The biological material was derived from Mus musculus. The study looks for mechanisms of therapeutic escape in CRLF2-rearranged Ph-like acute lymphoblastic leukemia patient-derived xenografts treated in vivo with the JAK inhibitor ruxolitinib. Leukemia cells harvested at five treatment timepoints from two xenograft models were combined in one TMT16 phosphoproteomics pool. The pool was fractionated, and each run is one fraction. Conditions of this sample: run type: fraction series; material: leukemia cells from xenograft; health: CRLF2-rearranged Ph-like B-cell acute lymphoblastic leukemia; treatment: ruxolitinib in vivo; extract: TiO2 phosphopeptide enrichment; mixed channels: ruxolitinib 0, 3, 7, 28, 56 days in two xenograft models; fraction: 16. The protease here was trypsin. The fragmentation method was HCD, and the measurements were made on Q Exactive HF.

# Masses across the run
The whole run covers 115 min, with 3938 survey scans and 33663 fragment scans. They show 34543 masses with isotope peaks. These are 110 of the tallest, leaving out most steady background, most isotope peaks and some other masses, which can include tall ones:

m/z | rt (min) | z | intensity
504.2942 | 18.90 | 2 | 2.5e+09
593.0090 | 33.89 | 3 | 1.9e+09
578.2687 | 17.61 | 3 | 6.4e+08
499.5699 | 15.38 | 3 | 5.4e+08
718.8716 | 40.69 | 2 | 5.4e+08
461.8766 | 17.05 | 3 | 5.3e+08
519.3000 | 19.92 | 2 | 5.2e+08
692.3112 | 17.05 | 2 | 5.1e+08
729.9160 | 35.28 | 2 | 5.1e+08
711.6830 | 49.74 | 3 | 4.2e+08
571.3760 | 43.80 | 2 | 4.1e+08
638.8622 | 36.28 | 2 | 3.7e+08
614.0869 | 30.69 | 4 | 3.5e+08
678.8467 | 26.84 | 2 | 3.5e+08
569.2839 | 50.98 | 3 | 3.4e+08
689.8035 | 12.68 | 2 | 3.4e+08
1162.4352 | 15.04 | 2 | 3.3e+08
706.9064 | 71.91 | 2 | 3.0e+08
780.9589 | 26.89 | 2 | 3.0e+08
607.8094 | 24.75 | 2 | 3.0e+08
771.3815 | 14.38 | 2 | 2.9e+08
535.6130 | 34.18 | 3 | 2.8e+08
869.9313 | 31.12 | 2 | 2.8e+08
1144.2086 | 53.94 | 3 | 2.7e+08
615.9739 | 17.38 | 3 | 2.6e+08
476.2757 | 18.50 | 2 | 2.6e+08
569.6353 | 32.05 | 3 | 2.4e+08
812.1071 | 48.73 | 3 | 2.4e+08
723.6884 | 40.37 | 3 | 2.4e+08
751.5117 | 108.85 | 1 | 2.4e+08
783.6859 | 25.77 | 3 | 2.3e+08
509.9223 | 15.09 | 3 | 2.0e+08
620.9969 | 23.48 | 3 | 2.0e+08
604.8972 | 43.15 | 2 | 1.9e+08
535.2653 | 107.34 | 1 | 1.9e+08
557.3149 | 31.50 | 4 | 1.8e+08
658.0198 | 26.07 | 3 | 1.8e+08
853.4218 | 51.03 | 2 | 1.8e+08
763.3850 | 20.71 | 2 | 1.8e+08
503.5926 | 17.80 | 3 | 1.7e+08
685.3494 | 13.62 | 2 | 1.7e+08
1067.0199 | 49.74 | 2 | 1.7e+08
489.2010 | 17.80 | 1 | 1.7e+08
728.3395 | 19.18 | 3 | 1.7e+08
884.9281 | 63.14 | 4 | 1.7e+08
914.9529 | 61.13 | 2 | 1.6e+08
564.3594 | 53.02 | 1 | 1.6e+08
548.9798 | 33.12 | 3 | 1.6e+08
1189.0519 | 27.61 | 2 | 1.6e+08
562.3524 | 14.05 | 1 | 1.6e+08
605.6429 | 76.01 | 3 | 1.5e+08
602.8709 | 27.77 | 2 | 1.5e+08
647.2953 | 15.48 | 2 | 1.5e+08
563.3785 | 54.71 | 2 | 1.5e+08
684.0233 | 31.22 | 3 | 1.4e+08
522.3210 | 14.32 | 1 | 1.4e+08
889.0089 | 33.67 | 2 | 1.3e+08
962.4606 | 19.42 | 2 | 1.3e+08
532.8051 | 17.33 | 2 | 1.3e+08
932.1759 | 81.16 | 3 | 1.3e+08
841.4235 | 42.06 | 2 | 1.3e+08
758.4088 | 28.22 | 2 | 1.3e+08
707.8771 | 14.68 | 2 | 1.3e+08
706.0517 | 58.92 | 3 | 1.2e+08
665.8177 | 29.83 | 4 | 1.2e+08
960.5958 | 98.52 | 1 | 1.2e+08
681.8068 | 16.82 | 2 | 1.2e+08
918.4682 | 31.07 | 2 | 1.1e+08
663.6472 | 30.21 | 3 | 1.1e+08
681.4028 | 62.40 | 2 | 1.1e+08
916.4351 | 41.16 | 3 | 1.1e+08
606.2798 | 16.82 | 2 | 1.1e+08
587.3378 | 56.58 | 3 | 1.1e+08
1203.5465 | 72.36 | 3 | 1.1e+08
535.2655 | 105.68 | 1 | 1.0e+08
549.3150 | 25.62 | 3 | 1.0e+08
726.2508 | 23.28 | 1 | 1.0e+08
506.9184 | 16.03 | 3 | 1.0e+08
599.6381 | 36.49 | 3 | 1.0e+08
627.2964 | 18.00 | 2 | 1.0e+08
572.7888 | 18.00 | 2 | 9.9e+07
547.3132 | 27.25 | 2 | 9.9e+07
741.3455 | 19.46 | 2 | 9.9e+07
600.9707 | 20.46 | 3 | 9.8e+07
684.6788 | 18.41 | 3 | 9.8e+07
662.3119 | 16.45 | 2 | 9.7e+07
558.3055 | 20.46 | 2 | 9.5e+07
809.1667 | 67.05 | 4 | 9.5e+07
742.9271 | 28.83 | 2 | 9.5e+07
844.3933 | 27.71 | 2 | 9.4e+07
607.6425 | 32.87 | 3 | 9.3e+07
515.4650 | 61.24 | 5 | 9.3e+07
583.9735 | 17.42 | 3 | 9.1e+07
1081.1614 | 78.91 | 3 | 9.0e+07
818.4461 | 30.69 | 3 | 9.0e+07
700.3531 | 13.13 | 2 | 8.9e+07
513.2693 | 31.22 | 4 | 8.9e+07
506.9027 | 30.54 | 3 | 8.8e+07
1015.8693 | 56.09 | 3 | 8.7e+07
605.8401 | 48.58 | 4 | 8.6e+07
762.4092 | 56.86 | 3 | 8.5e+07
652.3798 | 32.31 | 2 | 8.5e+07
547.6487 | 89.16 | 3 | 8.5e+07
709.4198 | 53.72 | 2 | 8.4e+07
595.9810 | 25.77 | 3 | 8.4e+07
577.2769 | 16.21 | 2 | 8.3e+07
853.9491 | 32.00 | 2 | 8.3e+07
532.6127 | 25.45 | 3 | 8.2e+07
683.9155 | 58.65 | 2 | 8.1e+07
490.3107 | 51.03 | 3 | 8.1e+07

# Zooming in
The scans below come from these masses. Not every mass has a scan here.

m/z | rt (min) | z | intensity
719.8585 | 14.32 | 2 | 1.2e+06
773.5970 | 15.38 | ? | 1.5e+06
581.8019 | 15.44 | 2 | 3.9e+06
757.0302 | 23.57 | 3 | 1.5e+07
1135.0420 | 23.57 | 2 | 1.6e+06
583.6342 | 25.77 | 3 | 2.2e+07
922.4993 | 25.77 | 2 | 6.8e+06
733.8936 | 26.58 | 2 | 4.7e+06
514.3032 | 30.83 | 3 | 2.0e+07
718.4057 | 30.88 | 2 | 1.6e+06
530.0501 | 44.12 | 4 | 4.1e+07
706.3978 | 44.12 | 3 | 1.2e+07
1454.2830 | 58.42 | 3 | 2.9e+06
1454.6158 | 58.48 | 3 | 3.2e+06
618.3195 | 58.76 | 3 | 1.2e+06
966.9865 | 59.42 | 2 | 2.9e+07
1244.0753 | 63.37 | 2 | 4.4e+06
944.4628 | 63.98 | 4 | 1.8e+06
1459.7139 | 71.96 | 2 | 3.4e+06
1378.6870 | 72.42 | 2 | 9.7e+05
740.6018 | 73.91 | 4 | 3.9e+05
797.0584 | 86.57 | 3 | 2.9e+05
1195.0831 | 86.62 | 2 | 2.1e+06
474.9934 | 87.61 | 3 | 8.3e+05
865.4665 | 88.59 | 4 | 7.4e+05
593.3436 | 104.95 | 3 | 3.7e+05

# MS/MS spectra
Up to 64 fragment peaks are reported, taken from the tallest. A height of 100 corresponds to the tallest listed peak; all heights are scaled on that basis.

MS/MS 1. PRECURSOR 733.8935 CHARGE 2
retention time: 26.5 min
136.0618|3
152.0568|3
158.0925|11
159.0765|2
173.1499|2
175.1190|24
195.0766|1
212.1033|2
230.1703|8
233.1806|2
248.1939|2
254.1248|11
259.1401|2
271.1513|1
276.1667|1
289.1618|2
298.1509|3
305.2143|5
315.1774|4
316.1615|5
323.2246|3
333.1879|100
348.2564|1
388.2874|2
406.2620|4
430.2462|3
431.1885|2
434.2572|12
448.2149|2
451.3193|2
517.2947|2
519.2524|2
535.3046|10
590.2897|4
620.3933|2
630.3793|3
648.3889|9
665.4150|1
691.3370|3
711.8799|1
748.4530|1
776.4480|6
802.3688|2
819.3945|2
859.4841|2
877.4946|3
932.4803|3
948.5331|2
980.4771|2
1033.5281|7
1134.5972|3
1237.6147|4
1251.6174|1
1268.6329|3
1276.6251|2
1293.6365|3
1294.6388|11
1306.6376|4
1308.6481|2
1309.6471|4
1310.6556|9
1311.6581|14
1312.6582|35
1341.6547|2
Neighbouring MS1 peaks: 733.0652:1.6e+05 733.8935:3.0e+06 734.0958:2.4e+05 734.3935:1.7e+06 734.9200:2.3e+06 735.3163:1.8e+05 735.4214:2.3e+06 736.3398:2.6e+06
Sequence: (tmtpro)-ETLQTAADGTR, 99%
Labelled peaks: 175.12 y1 | 276.17 y2 | 333.19 y3 | 448.21 y4 | 519.25 y5 | 590.29 y6 | 691.34 y7 | 819.39 y8 | 932.48 y9 | 1033.53 y10 | 434.26 b1 | 535.30 b2 | 648.39 b3 | 776.45 b4 | 877.49 b5 | 948.53 b6 | 1134.60 b8 | 158.09 y1-NH3 | 259.14 y2-NH3 | 315.18 y3-H2O | 316.16 y3-NH3 | 431.19 y4-NH3 | 802.37 y8-NH3 | 517.29 b2-H2O | 630.38 b3-H2O | 859.48 b5-H2O | 406.26 a1 | 620.39 a3 | 748.45 a4 | 159.08 internal-GT | 305.21 cleaved tag

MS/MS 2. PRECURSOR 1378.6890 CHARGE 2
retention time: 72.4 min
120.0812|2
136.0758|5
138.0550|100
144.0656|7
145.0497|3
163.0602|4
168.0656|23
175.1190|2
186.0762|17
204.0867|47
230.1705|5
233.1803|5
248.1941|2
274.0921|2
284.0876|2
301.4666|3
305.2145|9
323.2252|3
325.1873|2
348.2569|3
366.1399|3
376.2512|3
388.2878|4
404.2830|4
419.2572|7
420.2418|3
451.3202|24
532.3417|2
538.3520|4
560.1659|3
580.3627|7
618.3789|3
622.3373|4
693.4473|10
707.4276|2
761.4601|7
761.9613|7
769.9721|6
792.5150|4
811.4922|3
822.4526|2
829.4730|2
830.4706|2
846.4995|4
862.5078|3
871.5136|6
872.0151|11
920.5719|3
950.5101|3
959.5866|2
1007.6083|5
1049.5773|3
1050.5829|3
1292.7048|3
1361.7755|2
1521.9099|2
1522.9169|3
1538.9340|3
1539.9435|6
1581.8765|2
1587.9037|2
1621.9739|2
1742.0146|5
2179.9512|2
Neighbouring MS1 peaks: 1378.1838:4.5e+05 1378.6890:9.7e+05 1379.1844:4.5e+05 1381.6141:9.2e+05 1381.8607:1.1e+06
Sequence: (tmtpro)-N(HexNAc2Hex5)ISQVLEK(tmtpro) picked at isotope +1, 90%
Labelled peaks: 451.32 y1 | 580.36 y2 | 693.45 y3 | 792.52 y4 | 920.57 y5 | 1007.61 y6 | 419.26 b1 | 532.34 b2 | 846.50 b5 | 959.59 b6 | 829.47 b5-NH3 | 138.06 ox HexNAc fragment | 144.07 ox HexNAc fragment | 168.07 ox HexNAc-2H2O | 186.08 ox HexNAc-H2O | 204.09 ox HexNAc | 366.14 ox HexHexNAc | 769.97 Y0(2+) | 871.51 Y1(2+) | 1538.93 Y0 | 1742.01 Y1 | 305.21 cleaved tag | 830.47 b5-NH3 13C | 872.02 Y1(2+) 13C | 1539.94 Y0 13C

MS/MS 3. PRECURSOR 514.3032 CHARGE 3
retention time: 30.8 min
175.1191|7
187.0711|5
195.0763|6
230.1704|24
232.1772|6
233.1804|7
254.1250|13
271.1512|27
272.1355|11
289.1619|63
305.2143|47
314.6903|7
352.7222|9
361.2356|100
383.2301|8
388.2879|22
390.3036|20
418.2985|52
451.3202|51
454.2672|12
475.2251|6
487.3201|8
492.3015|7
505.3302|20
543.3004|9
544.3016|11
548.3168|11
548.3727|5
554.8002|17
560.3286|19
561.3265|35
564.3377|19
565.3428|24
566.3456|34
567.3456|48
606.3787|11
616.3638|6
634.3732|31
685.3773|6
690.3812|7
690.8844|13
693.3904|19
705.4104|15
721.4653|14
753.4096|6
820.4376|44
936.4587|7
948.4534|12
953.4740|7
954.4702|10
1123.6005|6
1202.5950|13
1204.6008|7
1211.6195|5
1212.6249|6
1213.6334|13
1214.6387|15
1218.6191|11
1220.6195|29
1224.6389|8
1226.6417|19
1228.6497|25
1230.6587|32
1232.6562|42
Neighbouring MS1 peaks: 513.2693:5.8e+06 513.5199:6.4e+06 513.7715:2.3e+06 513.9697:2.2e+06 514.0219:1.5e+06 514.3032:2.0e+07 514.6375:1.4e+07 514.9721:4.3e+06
Sequence: (tmtpro)-LSEADNRK(tmtpro), 80%
Labelled peaks: 451.32 y1 | 721.47 y3 | 361.24 y3(2+) | 454.27 y5(2+) | 1123.60 y7 | 418.30 b1 | 505.33 b2 | 634.37 b3 | 705.41 b4 | 820.44 b5 | 352.72 y3-NH3(2+) | 487.32 b2-H2O | 616.36 b3-H2O | 390.30 a1 | 606.38 a3 | 305.21 cleaved tag

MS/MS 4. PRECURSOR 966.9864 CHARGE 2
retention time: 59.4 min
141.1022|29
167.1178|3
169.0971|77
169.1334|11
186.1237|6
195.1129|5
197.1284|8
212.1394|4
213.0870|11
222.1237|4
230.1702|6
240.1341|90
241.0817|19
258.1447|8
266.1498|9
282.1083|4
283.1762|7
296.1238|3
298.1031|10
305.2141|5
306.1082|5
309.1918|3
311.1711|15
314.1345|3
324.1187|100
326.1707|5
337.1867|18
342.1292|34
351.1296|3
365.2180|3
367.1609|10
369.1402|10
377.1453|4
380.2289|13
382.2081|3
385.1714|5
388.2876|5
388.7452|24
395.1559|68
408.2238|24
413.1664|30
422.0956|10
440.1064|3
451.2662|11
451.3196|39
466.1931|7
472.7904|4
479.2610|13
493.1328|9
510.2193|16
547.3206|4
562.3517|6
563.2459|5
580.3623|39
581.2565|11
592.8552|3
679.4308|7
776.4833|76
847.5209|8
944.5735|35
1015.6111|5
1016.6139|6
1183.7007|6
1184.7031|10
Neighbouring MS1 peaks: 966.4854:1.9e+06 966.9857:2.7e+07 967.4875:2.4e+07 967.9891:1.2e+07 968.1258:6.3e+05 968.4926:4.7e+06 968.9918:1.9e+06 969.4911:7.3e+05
Sequence: (ac)-S(ph)ETAPAAPAAPAPVEK(tmtpro), 95%
Labelled peaks: 451.32 y1 | 580.36 y2 | 679.43 y3 | 776.48 y4 | 847.52 y5 | 944.57 y6 | 1015.61 y7 | 1183.70 y9 | 440.11 b3 | 562.35 y2-H2O | 241.08 b2-H3PO4 | 342.13 b3-H3PO4 | 422.10 b3-H2O | 413.17 b4-H3PO4 | 493.13 b4-H2O | 510.22 b5-H3PO4 | 581.26 b6-H3PO4 | 240.13 internal-APA | 266.15 internal-PAP | 311.17 internal-APAA | 326.17 internal-PVE | 337.19 internal-PAAP | 365.22 internal-PAPV | 408.22 internal-PAAPA | 479.26 internal-PAAPAA | 305.21 cleaved tag | 1016.61 y7 13C

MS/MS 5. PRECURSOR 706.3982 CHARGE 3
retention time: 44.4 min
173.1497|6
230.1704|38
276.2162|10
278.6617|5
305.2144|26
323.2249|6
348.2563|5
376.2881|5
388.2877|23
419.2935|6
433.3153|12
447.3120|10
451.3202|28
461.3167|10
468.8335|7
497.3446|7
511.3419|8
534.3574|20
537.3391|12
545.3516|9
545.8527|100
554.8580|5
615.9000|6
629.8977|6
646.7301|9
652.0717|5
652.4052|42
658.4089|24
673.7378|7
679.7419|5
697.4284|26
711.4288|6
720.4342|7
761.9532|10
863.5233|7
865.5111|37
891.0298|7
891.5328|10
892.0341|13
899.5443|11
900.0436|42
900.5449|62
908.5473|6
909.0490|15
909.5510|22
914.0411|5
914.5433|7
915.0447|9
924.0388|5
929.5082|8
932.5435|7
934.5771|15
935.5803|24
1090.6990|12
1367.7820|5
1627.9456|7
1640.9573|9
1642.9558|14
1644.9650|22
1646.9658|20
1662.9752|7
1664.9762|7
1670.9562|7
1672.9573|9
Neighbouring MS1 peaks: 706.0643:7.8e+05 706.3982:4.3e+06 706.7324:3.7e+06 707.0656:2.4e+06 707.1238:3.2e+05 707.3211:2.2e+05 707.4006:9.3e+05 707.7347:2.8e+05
Sequence: (tmtpro)-RK(tmtpro)QS(ph)PAYM(ox)K(tmtpro), 99%
Labelled peaks: 451.32 y1 | 929.51 y5 | 461.32 b1 | 447.31 b2(2+) | 511.34 b3(2+) | 534.36 y2-CH4SO | 865.51 y5-CH4SO | 1090.70 b4-H3PO4 | 545.85 b4-H3PO4(2+) | 629.90 b6-H3PO4(2+) | 711.43 b7-H3PO4(2+) | 673.74 precursor-H3PO4(3+) | 305.21 cleaved tag

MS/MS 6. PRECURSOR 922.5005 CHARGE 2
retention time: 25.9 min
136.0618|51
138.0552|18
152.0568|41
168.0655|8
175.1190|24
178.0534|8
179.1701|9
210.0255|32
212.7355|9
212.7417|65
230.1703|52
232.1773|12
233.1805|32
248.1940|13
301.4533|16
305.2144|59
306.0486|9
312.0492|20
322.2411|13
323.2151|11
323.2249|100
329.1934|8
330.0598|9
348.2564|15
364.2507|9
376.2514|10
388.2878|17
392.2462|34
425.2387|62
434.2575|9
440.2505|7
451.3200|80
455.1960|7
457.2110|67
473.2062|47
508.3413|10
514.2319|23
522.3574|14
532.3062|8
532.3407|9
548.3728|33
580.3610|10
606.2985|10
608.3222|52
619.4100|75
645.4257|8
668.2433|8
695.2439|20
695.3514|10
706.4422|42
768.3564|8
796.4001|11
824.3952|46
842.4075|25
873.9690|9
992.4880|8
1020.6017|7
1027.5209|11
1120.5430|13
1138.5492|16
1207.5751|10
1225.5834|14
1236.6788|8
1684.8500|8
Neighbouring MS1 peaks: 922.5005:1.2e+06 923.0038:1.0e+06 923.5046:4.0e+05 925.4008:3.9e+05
Sequence: (tmtpro)-STDSEVSQSPAK(tmtpro), 99%
Labelled peaks: 451.32 y1 | 522.36 y2 | 619.41 y3 | 706.44 y4 | 1020.60 y7 | 1236.68 y9 | 392.25 b1 | 608.32 b3 | 695.35 b4 | 824.40 b5 | 1138.55 b8 | 1225.58 b9 | 992.49 b7-H2O | 1120.54 b8-H2O | 1207.58 b9-H2O | 364.25 a1 | 796.40 a5 | 305.21 cleaved tag

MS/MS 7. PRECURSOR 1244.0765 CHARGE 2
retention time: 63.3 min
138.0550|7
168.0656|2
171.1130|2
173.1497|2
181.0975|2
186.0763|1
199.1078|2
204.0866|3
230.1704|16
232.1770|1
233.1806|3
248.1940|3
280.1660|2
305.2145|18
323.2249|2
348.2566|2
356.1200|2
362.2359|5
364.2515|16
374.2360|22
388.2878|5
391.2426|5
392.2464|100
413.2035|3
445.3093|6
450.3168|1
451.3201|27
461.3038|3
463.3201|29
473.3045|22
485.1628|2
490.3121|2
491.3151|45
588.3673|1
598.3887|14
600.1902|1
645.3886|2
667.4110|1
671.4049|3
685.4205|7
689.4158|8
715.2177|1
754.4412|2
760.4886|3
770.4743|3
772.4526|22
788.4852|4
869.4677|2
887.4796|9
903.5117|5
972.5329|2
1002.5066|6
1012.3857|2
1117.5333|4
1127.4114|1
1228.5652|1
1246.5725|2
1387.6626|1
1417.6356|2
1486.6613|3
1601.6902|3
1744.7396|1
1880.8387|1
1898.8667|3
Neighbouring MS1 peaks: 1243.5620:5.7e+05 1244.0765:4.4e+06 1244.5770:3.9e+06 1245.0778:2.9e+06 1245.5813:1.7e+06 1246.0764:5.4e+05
Sequence: (tmtpro)-SVPTVDS(ph)GNEDDDSSFK(tmtpro), 99%
Labelled peaks: 451.32 y1 | 598.39 y2 | 685.42 y3 | 772.45 y4 | 887.48 y5 | 1002.51 y6 | 1117.53 y7 | 1246.57 y8 | 1417.64 y10 | 392.25 b1 | 491.32 b2 | 588.37 b3 | 689.42 b4 | 788.49 b5 | 903.51 b6 | 667.41 y3-H2O | 754.44 y4-H2O | 869.47 y5-H2O | 1228.57 y8-H2O | 1486.66 y11-H3PO4 | 1601.69 y12-H3PO4 | 1898.87 y15-H3PO4 | 473.30 b2-H2O | 671.40 b4-H2O | 770.47 b5-H2O | 972.53 b7-H3PO4 | 1387.66 b11-H3PO4 | 364.25 a1 | 463.32 a2 | 760.49 a5 | 171.11 internal-PT-CO | 181.10 internal-PT-H2O | 199.11 internal-PT | 413.20 internal-PTVD | 305.21 cleaved tag

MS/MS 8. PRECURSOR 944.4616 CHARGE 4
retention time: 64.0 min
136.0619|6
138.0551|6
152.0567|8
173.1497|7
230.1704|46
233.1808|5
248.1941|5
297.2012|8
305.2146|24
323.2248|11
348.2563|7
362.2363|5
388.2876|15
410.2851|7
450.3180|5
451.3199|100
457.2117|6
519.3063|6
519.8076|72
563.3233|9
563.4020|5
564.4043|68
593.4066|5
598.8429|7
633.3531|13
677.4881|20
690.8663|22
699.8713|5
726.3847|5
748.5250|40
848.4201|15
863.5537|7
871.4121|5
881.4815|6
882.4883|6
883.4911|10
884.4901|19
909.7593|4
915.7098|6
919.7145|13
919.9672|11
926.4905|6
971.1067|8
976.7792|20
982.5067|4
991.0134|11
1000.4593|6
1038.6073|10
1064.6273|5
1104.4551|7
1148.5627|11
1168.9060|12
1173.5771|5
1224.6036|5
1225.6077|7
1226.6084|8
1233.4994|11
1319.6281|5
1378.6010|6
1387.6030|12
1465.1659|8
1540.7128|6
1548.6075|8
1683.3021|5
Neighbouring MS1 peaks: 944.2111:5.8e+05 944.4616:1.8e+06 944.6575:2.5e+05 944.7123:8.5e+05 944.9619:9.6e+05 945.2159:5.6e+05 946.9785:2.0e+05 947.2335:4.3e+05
Sequence: (tmtpro)-GK(tmtpro)EDSAS(ph)DAEDESRAESQENSDALLK(tmtpro) picked at isotope +1, 98%
Labelled peaks: 451.32 y1 | 564.40 y2 | 677.49 y3 | 748.53 y4 | 863.55 y5 | 1064.63 y7 | 926.49 y14(2+) | 991.01 y15(2+) | 1148.56 y18(2+) | 362.24 b1 | 1038.61 b4 | 519.81 b4(2+) | 563.32 b5(2+) | 598.84 b6(2+) | 982.51 y15-NH3(2+) | 1319.63 y22-H3PO4(2+) | 633.35 b7-H3PO4(2+) | 690.87 b8-H3PO4(2+) | 726.38 b9-H3PO4(2+) | 848.42 b11-H3PO4(2+) | 919.71 precursor-H3PO4(4+) | 305.21 cleaved tag | 919.97 precursor-H3PO4(4+) 13C

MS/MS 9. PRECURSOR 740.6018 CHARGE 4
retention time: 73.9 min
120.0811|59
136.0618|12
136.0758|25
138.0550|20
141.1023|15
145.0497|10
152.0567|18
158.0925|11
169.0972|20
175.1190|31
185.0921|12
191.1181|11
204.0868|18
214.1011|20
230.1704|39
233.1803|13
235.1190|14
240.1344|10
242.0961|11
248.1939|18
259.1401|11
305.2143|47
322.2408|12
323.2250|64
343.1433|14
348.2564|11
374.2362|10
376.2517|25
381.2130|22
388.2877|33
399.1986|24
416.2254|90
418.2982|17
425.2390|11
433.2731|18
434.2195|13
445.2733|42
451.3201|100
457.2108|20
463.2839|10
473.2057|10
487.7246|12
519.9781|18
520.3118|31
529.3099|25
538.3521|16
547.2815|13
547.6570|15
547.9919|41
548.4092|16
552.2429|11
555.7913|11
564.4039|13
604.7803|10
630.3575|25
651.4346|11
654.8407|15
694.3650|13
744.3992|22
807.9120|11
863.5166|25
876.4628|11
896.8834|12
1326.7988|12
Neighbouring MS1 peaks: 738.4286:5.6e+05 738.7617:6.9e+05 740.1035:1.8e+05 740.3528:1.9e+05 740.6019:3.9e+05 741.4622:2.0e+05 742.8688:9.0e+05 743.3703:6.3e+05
Sequence: (tmtpro)-AS(ph)PQHS(ph)PHYLASSPAAFNTLPSGR picked at isotope +2, 85%
Labelled peaks: 175.12 y1 | 416.23 y4 | 529.31 y5 | 630.36 y6 | 744.40 y7 | 376.25 b1 | 158.09 y1-NH3 | 399.20 y4-NH3 | 445.27 b2-H3PO4 | 487.72 b6-H3PO4(2+) | 604.78 b8-H3PO4(2+) | 348.26 a1 | 240.13 internal-PAA | 120.08 imm. F | 136.08 imm. Y | 305.21 cleaved tag

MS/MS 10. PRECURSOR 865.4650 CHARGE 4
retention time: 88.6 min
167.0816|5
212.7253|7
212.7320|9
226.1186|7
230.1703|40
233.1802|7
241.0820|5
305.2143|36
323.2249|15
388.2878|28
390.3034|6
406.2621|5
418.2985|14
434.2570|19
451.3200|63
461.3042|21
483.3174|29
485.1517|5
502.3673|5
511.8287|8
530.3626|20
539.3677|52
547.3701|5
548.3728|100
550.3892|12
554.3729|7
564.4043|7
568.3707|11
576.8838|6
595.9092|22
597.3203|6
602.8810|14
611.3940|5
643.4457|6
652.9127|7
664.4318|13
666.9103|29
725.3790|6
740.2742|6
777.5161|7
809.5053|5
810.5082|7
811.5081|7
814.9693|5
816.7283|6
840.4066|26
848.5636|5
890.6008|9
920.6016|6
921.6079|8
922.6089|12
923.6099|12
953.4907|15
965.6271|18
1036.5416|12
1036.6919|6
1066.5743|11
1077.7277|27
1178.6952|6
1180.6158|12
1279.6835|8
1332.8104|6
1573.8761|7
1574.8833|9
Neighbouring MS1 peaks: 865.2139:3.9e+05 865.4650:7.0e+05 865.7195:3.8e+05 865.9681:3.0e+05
Sequence: (tmtpro)-LK(tmtpro)N(deam)GLS(ph)QPS(ph)EEEADIPK(tmtpro)PK(tmtpro) picked at isotope +1, 50%
Labelled peaks: 451.32 y1 | 548.37 y2 | 1077.73 y4 | 539.37 y4(2+) | 595.91 y5(2+) | 418.30 b1 | 965.63 b3 | 483.32 b3(2+) | 511.83 b4(2+) | 568.37 b5(2+) | 530.36 y2-H2O | 602.88 b6-H3PO4(2+) | 1332.81 b7-H3PO4 | 666.91 b7-H3PO4(2+) | 390.30 a1 | 226.12 internal-QP | 643.45 internal-IPK(tmtpro) | 305.21 cleaved tag

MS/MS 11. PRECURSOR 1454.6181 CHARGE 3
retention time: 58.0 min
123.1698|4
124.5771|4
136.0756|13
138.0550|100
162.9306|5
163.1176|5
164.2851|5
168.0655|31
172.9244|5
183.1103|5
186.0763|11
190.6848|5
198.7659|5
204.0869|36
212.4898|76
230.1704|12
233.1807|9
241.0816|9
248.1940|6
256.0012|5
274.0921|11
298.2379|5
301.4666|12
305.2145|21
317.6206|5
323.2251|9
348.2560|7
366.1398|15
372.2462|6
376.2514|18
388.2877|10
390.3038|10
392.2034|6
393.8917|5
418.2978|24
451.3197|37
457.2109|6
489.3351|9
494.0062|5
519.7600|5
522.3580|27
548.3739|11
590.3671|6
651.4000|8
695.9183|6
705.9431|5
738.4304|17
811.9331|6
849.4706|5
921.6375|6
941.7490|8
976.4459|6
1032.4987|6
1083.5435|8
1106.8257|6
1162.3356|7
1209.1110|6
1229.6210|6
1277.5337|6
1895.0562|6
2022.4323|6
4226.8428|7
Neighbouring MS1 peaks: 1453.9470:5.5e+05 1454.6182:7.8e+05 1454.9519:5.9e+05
Sequence: (tmtpro)-IAK(tmtpro)EEES(ph)EEES(ph)NEEEEEDDEEESESEAK(tmtpro) picked at isotope +2, 75%; (tmtpro)-IAK(tmtpro)EEES(ph)EEESNEEEEEDDEEES(ph)ESEAK(tmtpro) picked at isotope +2, 10%; (tmtpro)-IAK(tmtpro)EEESEEES(ph)NEEEEEDDEEES(ph)ESEAK(tmtpro) picked at isotope +2, 5%
Labelled peaks, taking the likeliest candidate: 451.32 y1 | 522.36 y2 | 651.40 y3 | 738.43 y4 | 1083.54 y7 | 418.30 b1 | 489.34 b2 | 921.64 b3 | 590.37 b5(2+) | 849.47 y5-H2O | 390.30 a1 | 305.21 cleaved tag

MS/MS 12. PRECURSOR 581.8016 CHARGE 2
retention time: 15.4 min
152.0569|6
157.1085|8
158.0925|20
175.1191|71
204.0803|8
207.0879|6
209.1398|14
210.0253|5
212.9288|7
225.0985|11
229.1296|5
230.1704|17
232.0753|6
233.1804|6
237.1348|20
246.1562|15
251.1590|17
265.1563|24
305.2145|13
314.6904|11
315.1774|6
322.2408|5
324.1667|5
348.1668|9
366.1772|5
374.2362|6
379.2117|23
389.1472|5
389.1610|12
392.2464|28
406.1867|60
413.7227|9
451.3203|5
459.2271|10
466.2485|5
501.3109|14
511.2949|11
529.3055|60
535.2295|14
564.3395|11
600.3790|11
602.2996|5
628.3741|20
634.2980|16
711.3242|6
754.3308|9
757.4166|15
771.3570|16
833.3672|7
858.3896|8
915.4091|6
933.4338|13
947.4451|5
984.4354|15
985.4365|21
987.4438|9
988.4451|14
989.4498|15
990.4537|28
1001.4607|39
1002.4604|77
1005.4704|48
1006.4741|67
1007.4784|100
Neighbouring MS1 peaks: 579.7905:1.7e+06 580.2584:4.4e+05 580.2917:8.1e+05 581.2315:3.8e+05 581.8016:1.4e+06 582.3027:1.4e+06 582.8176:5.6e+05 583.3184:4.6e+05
Sequence: (tmtpro)-SHVEC(cam)AR, 99%
Labelled peaks: 175.12 y1 | 246.16 y2 | 406.19 y3 | 535.23 y4 | 634.30 y5 | 771.36 y6 | 392.25 b1 | 529.31 b2 | 628.37 b3 | 757.42 b4 | 379.21 b4(2+) | 459.23 b5(2+) | 157.11 y1-H2O | 158.09 y1-NH3 | 229.13 y2-NH3 | 389.16 y3-NH3 | 754.33 y6-NH3 | 511.29 b2-H2O | 501.31 a2 | 600.38 a3 | 348.17 internal-HVE-H2O | 366.18 internal-HVE | 389.15 internal-VEC(cam) | 305.21 cleaved tag

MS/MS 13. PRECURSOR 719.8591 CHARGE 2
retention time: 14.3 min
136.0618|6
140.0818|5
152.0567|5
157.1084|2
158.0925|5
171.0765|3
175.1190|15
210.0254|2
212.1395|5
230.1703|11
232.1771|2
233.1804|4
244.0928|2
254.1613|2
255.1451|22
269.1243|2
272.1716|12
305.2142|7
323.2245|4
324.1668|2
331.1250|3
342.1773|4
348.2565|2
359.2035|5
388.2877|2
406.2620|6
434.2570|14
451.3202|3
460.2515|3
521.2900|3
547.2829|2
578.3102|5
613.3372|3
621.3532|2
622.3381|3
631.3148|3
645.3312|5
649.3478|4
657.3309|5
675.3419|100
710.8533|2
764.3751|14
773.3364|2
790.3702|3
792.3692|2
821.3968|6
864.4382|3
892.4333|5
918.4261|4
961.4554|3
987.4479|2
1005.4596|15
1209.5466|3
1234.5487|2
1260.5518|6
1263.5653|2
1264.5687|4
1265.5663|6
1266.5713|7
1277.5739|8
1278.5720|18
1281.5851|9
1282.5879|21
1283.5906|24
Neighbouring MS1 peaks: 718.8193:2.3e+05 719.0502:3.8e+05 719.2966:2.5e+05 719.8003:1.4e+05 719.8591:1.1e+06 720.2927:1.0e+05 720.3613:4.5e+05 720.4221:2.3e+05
Sequence: (tmtpro)-ESGADGASTSPR, 99%
Labelled peaks: 175.12 y1 | 272.17 y2 | 359.20 y3 | 460.25 y4 | 547.28 y5 | 675.34 y7 | 790.37 y8 | 918.43 y10 | 1005.46 y11 | 434.26 b1 | 521.29 b2 | 578.31 b3 | 649.35 b4 | 764.38 b5 | 821.40 b6 | 892.43 b7 | 157.11 y1-H2O | 158.09 y1-NH3 | 254.16 y2-H2O | 255.15 y2-NH3 | 342.18 y3-NH3 | 657.33 y7-H2O | 773.34 y8-NH3 | 987.45 y11-H2O | 961.46 b8-H2O | 406.26 a1 | 621.35 a4 | 864.44 a7 | 710.85 precursor-H2O(2+) | 244.09 internal-GAD | 331.13 internal-SGAD | 305.21 cleaved tag

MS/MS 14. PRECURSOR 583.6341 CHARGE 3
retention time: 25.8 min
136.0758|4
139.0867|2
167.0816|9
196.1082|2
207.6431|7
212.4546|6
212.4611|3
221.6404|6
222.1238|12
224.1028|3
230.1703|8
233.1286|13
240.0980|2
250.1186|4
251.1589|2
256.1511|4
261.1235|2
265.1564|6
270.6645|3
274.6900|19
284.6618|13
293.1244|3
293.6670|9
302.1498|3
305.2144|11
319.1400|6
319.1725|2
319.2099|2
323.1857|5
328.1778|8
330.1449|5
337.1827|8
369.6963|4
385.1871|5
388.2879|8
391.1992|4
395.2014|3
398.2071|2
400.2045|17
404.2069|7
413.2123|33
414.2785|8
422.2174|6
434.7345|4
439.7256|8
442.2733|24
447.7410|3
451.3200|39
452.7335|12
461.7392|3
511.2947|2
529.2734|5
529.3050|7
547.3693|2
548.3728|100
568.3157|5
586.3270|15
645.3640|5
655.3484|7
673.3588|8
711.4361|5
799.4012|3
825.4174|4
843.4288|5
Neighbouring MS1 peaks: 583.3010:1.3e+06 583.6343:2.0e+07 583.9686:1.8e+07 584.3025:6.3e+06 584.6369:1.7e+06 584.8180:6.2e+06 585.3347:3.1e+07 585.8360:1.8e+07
Sequence: no reliable match

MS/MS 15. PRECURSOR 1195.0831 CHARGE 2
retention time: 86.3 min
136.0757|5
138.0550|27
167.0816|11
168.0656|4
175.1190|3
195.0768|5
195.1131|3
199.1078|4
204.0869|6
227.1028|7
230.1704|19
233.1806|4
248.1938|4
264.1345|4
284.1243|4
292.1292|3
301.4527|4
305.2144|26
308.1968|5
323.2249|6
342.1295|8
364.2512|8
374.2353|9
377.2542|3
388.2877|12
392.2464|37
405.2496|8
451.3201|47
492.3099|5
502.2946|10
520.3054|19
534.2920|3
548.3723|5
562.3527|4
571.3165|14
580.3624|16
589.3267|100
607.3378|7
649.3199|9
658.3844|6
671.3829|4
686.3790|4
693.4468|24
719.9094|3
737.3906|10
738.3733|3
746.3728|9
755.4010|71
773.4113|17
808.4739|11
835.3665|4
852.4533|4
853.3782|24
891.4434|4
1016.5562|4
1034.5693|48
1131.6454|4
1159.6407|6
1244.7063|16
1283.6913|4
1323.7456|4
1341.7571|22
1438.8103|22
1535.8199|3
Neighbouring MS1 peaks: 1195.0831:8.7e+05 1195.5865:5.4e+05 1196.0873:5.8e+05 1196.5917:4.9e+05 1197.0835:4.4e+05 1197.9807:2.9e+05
Sequence: (tmtpro)-SQS(ph)PS(ph)PPPLPEDLEK(tmtpro), 99%
Labelled peaks: 451.32 y1 | 580.36 y2 | 693.45 y3 | 808.47 y4 | 1034.57 y6 | 1244.71 y8 | 1341.76 y9 | 671.38 y9(2+) | 1438.81 y10 | 719.91 y10(2+) | 392.25 b1 | 520.31 b2 | 562.35 y2-H2O | 1016.56 y6-H2O | 1323.75 y9-H2O | 502.29 b2-H2O | 589.33 b3-H3PO4 | 686.38 b4-H3PO4 | 853.38 b5-H3PO4 | 364.25 a1 | 492.31 a2 | 195.11 internal-PP | 199.11 internal-PE-CO | 227.10 internal-PE | 308.20 internal-PPL | 342.13 internal-PED | 405.25 internal-PPPL | 534.29 internal-PPLPE | 649.32 internal-PPLPED | 305.21 cleaved tag

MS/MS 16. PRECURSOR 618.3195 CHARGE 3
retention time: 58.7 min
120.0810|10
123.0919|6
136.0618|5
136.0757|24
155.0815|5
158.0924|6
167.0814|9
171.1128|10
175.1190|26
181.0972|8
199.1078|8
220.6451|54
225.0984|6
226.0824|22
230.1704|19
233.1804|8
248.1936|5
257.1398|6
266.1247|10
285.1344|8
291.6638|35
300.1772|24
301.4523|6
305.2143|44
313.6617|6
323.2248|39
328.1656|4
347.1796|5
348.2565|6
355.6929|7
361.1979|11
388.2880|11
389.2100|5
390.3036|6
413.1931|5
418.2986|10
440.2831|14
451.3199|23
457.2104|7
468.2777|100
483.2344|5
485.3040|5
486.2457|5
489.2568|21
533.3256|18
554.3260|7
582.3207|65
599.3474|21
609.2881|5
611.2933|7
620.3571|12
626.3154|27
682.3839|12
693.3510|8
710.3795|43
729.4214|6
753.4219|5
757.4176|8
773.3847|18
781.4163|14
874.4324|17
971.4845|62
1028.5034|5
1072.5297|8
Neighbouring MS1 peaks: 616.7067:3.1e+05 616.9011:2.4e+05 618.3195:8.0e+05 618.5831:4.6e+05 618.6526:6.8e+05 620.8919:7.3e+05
Sequence: (tmtpro)-YNQATPTFHQWR, 99%
Labelled peaks: 175.12 y1 | 361.20 y2 | 489.26 y3 | 626.32 y4 | 313.66 y4(2+) | 773.38 y5 | 874.43 y6 | 971.48 y7 | 486.25 y7(2+) | 1072.53 y8 | 468.28 b1 | 582.32 b2 | 710.38 b3 | 781.42 b4 | 158.09 y1-NH3 | 609.29 y4-NH3 | 440.28 a1 | 554.33 a2 | 682.38 a3 | 753.42 a4 | 171.11 internal-TP-CO | 181.10 internal-TP-H2O | 199.11 internal-TP | 257.14 internal-FH-CO | 266.12 internal-HQ | 285.13 internal-FH | 413.19 internal-FHQ | 483.23 internal-PTFH | 611.29 internal-PTFHQ | 120.08 imm. F | 136.08 imm. Y | 305.21 cleaved tag

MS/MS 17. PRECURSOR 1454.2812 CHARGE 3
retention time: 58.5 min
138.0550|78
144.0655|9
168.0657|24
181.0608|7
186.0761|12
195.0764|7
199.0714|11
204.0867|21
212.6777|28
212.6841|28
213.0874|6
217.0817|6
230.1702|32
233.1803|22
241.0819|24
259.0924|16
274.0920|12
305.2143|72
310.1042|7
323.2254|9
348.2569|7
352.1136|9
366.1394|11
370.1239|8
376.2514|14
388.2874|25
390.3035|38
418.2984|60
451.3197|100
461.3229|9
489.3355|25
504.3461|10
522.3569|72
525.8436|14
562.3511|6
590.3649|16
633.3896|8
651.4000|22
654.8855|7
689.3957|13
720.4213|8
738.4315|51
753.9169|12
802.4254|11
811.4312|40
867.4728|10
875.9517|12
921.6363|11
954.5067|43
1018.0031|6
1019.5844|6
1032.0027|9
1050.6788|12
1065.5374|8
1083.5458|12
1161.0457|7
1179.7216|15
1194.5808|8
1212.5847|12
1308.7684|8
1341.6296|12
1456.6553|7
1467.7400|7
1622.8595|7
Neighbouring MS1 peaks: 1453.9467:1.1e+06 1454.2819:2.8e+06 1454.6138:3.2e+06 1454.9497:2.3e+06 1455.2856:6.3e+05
Sequence: (tmtpro)-IAK(tmtpro)EEES(ph)EEES(ph)NEEEEEDDEEESESEAK(tmtpro) picked at isotope +1, 85%; (tmtpro)-IAK(tmtpro)EEES(ph)EEES(ph)N(deam)EEEEEDDEEESESEAK(tmtpro), 10%
Labelled peaks, taking the likeliest candidate: 451.32 y1 | 522.36 y2 | 651.40 y3 | 738.43 y4 | 867.47 y5 | 954.51 y6 | 1083.55 y7 | 1212.58 y8 | 1341.63 y9 | 1456.66 y10 | 418.30 b1 | 489.34 b2 | 921.64 b3 | 461.32 b3(2+) | 1050.68 b4 | 525.84 b4(2+) | 1179.72 b5 | 590.36 b5(2+) | 1308.77 b6 | 654.89 b6(2+) | 504.35 y2-H2O | 633.39 y3-H2O | 720.42 y4-H2O | 1065.54 y7-H2O | 1194.58 y8-H2O | 689.40 b7-H3PO4(2+) | 753.92 b8-H3PO4(2+) | 390.30 a1 | 199.07 internal-ES-H2O | 217.08 internal-ES | 241.08 internal-EE-H2O | 259.09 internal-EE | 562.35 internal-K(tmtpro)E | 305.21 cleaved tag

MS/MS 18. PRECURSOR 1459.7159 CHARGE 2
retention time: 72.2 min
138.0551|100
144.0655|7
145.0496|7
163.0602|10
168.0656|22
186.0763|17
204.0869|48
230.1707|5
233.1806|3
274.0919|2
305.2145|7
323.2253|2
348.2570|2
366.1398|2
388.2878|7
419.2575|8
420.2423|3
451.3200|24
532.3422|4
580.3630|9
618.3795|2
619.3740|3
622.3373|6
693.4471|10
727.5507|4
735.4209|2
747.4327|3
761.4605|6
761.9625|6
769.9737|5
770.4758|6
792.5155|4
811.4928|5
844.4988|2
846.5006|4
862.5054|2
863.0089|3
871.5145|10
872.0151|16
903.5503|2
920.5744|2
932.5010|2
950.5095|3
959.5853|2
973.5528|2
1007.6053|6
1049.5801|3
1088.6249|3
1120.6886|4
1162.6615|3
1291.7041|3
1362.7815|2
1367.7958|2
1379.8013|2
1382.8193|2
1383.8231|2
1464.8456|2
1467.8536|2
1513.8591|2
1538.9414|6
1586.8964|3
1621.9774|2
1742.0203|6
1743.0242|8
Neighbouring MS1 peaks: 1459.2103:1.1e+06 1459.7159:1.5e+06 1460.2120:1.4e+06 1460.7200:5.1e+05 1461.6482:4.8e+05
Sequence: (tmtpro)-N(HexNAc2Hex6)ISQVLEK(tmtpro) picked at isotope +1, 90%
Labelled peaks: 451.32 y1 | 580.36 y2 | 693.45 y3 | 792.52 y4 | 920.57 y5 | 1007.61 y6 | 1120.69 y7 | 419.26 b1 | 532.34 b2 | 619.37 b3 | 747.43 b4 | 846.50 b5 | 959.59 b6 | 1088.62 b7 | 903.55 y5-NH3 | 138.06 ox HexNAc fragment | 144.07 ox HexNAc fragment | 168.07 ox HexNAc-2H2O | 186.08 ox HexNAc-H2O | 204.09 ox HexNAc | 366.14 ox HexHexNAc | 769.97 Y0(2+) | 871.51 Y1(2+) | 1538.94 Y0 | 1742.02 Y1 | 305.21 cleaved tag | 770.48 Y0(2+) 13C | 872.02 Y1(2+) 13C | 1743.02 Y1 13C

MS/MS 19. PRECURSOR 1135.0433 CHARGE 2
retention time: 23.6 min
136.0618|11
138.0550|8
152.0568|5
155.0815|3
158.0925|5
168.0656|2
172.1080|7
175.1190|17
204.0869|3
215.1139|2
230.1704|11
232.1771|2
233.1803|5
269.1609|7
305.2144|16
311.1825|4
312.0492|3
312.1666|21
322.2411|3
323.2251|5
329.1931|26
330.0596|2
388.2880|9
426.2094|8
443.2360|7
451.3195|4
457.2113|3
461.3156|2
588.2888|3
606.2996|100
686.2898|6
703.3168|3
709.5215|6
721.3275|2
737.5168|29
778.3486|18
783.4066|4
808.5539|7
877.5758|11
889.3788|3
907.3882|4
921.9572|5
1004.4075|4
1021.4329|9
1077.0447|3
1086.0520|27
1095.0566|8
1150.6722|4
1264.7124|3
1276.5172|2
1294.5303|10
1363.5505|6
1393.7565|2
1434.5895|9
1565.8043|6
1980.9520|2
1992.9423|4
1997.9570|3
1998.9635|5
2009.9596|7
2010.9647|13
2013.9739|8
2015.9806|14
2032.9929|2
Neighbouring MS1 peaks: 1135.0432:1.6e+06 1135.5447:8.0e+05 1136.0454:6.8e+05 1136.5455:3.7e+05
Sequence: (tmtpro)-K(tmtpro)AS(ph)GSENEGDYNPGR, 95%
Labelled peaks: 175.12 y1 | 329.19 y3 | 443.24 y4 | 606.30 y5 | 721.33 y6 | 778.35 y7 | 907.39 y8 | 1021.43 y9 | 1294.53 y12 | 737.52 b1 | 808.55 b2 | 158.09 y1-NH3 | 215.11 y2-NH3 | 311.18 y3-H2O | 312.17 y3-NH3 | 426.21 y4-NH3 | 703.32 y6-H2O | 889.38 y8-H2O | 1004.41 y9-NH3 | 1276.52 y12-H2O | 1363.55 y13-H3PO4 | 1434.59 y14-H3PO4 | 877.58 b3-H3PO4 | 1150.67 b6-H3PO4 | 1264.71 b7-H3PO4 | 1393.76 b8-H3PO4 | 1565.80 b10-H3PO4 | 783.41 b10-H3PO4(2+) | 921.96 b12-H3PO4(2+) | 709.52 a1 | 1086.05 precursor-H3PO4(2+) | 155.08 internal-PG | 305.21 cleaved tag

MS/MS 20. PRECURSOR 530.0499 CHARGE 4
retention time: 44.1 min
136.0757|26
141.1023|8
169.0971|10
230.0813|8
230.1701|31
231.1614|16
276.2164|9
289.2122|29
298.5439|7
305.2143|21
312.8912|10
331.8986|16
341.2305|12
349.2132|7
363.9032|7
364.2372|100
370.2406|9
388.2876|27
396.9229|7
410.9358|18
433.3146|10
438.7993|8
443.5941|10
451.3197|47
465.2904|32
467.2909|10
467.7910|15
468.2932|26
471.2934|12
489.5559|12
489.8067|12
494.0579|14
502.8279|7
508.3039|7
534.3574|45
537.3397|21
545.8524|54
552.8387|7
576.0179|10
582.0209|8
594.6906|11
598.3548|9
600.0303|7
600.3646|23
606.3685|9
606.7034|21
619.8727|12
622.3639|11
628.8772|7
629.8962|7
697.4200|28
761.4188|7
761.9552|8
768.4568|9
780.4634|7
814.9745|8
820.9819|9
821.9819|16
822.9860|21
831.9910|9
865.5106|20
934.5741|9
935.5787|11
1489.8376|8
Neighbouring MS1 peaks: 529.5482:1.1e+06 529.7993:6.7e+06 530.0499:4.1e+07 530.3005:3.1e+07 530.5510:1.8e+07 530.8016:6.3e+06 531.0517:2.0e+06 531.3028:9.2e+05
Sequence: (tmtpro)-RK(tmtpro)QS(ph)PAYM(ox)K(tmtpro), 99%
Labelled peaks: 451.32 y1 | 598.35 y2 | 761.42 y3 | 231.16 b1(2+) | 298.54 b2(3+) | 341.23 b3(3+) | 534.36 y2-CH4SO | 697.42 y3-CH4SO | 768.46 y4-CH4SO | 865.51 y5-CH4SO | 438.80 b2-NH3(2+) | 502.83 b3-NH3(2+) | 545.85 b4-H3PO4(2+) | 629.90 b6-H3PO4(2+) | 136.08 imm. Y | 305.21 cleaved tag

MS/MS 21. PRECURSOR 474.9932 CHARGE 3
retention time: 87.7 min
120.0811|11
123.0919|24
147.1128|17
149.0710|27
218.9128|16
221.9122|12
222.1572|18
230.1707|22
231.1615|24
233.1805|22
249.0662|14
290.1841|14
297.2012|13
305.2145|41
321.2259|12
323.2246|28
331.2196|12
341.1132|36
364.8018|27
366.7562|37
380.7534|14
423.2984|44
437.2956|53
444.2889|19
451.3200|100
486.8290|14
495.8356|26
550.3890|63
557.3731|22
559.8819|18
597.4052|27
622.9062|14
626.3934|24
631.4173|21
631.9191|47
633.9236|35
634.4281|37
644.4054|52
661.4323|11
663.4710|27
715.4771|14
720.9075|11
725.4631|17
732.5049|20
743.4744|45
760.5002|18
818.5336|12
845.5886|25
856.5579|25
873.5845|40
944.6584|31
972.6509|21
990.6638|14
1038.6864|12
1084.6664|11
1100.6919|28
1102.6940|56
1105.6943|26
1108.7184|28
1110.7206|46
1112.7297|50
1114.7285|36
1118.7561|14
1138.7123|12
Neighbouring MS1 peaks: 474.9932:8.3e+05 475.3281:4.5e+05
Sequence: (tmtpro)-RSLVIVK(tmtpro), 90%; (tmtpro)-RSLVLVK(tmtpro), 10%
Labelled peaks, taking the likeliest candidate: 451.32 y1 | 550.39 y2 | 663.47 y3 | 231.16 b1(2+) | 661.43 b3 | 331.22 b3(2+) | 760.50 b4 | 380.75 b4(2+) | 873.58 b5 | 437.30 b5(2+) | 972.65 b6 | 486.83 b6(2+) | 644.41 b3-NH3 | 743.47 b4-NH3 | 856.56 b5-NH3 | 732.50 a4 | 845.59 a5 | 944.66 a6 | 305.21 cleaved tag

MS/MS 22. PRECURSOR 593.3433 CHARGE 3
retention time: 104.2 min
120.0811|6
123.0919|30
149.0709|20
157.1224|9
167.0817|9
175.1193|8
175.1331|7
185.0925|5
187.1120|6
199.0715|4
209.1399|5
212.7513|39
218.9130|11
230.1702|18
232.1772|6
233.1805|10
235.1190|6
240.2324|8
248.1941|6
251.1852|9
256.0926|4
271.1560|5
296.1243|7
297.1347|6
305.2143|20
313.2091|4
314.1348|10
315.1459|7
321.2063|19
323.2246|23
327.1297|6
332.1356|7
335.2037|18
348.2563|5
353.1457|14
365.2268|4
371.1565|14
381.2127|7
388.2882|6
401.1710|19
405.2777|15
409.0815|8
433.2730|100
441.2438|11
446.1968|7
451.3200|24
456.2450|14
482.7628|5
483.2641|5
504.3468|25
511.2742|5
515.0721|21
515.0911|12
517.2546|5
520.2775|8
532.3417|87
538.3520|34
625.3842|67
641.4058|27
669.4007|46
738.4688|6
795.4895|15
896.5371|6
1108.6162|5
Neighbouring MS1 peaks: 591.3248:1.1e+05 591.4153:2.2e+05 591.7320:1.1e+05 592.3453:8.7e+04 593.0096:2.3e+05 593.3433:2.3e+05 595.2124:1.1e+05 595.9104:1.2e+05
Sequence: no confident match
Seems to contain ions of: (tmtpro)-QVHPDTGISSK(tmtpro), charge 3, m/z 593.01; its peaks: 451.32 y1 | 532.34 b2 | 538.35 y2 | 625.38 y3 | 669.40 b3 | 738.47 y4 | 795.49 y5 | 896.54 y6 | 1108.62 y8

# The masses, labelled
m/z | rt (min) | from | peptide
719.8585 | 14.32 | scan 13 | (tmtpro)-ESGADGASTSPR
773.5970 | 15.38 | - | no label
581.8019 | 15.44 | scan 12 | (tmtpro)-SHVEC(cam)AR
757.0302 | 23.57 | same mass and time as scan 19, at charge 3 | (tmtpro)-K(tmtpro)AS(ph)GSENEGDYNPGR
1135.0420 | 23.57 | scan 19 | (tmtpro)-K(tmtpro)AS(ph)GSENEGDYNPGR
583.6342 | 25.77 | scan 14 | no label
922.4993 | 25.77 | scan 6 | (tmtpro)-STDSEVSQSPAK(tmtpro)
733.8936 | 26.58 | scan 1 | (tmtpro)-ETLQTAADGTR
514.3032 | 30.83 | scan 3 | (tmtpro)-LSEADNRK(tmtpro) (uncertain)
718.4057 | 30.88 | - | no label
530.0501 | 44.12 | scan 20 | (tmtpro)-RK(tmtpro)QS(ph)PAYM(ox)K(tmtpro)
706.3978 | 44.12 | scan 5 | (tmtpro)-RK(tmtpro)QS(ph)PAYM(ox)K(tmtpro)
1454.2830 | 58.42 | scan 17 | (tmtpro)-IAK(tmtpro)EEES(ph)EEES(ph)NEEEEEDDEEESESEAK(tmtpro) picked at isotope +1
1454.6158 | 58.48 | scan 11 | (tmtpro)-IAK(tmtpro)EEES(ph)EEES(ph)NEEEEEDDEEESESEAK(tmtpro) picked at isotope +2 (site uncertain)
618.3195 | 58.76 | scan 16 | (tmtpro)-YNQATPTFHQWR
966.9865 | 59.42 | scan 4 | (ac)-S(ph)ETAPAAPAAPAPVEK(tmtpro)
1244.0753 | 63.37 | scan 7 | (tmtpro)-SVPTVDS(ph)GNEDDDSSFK(tmtpro)
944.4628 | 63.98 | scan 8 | (tmtpro)-GK(tmtpro)EDSAS(ph)DAEDESRAESQENSDALLK(tmtpro) picked at isotope +1
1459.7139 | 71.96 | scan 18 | (tmtpro)-N(HexNAc2Hex6)ISQVLEK(tmtpro) picked at isotope +1
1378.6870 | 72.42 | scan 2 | (tmtpro)-N(HexNAc2Hex5)ISQVLEK(tmtpro) picked at isotope +1
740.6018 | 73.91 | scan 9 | (tmtpro)-AS(ph)PQHS(ph)PHYLASSPAAFNTLPSGR picked at isotope +2
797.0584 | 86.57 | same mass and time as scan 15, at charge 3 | (tmtpro)-SQS(ph)PS(ph)PPPLPEDLEK(tmtpro)
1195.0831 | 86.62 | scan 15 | (tmtpro)-SQS(ph)PS(ph)PPPLPEDLEK(tmtpro)
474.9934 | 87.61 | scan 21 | (tmtpro)-RSLVIVK(tmtpro)
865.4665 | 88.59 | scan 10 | (tmtpro)-LK(tmtpro)N(deam)GLS(ph)QPS(ph)EEEADIPK(tmtpro)PK(tmtpro) picked at isotope +1 (uncertain)
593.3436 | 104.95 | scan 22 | no label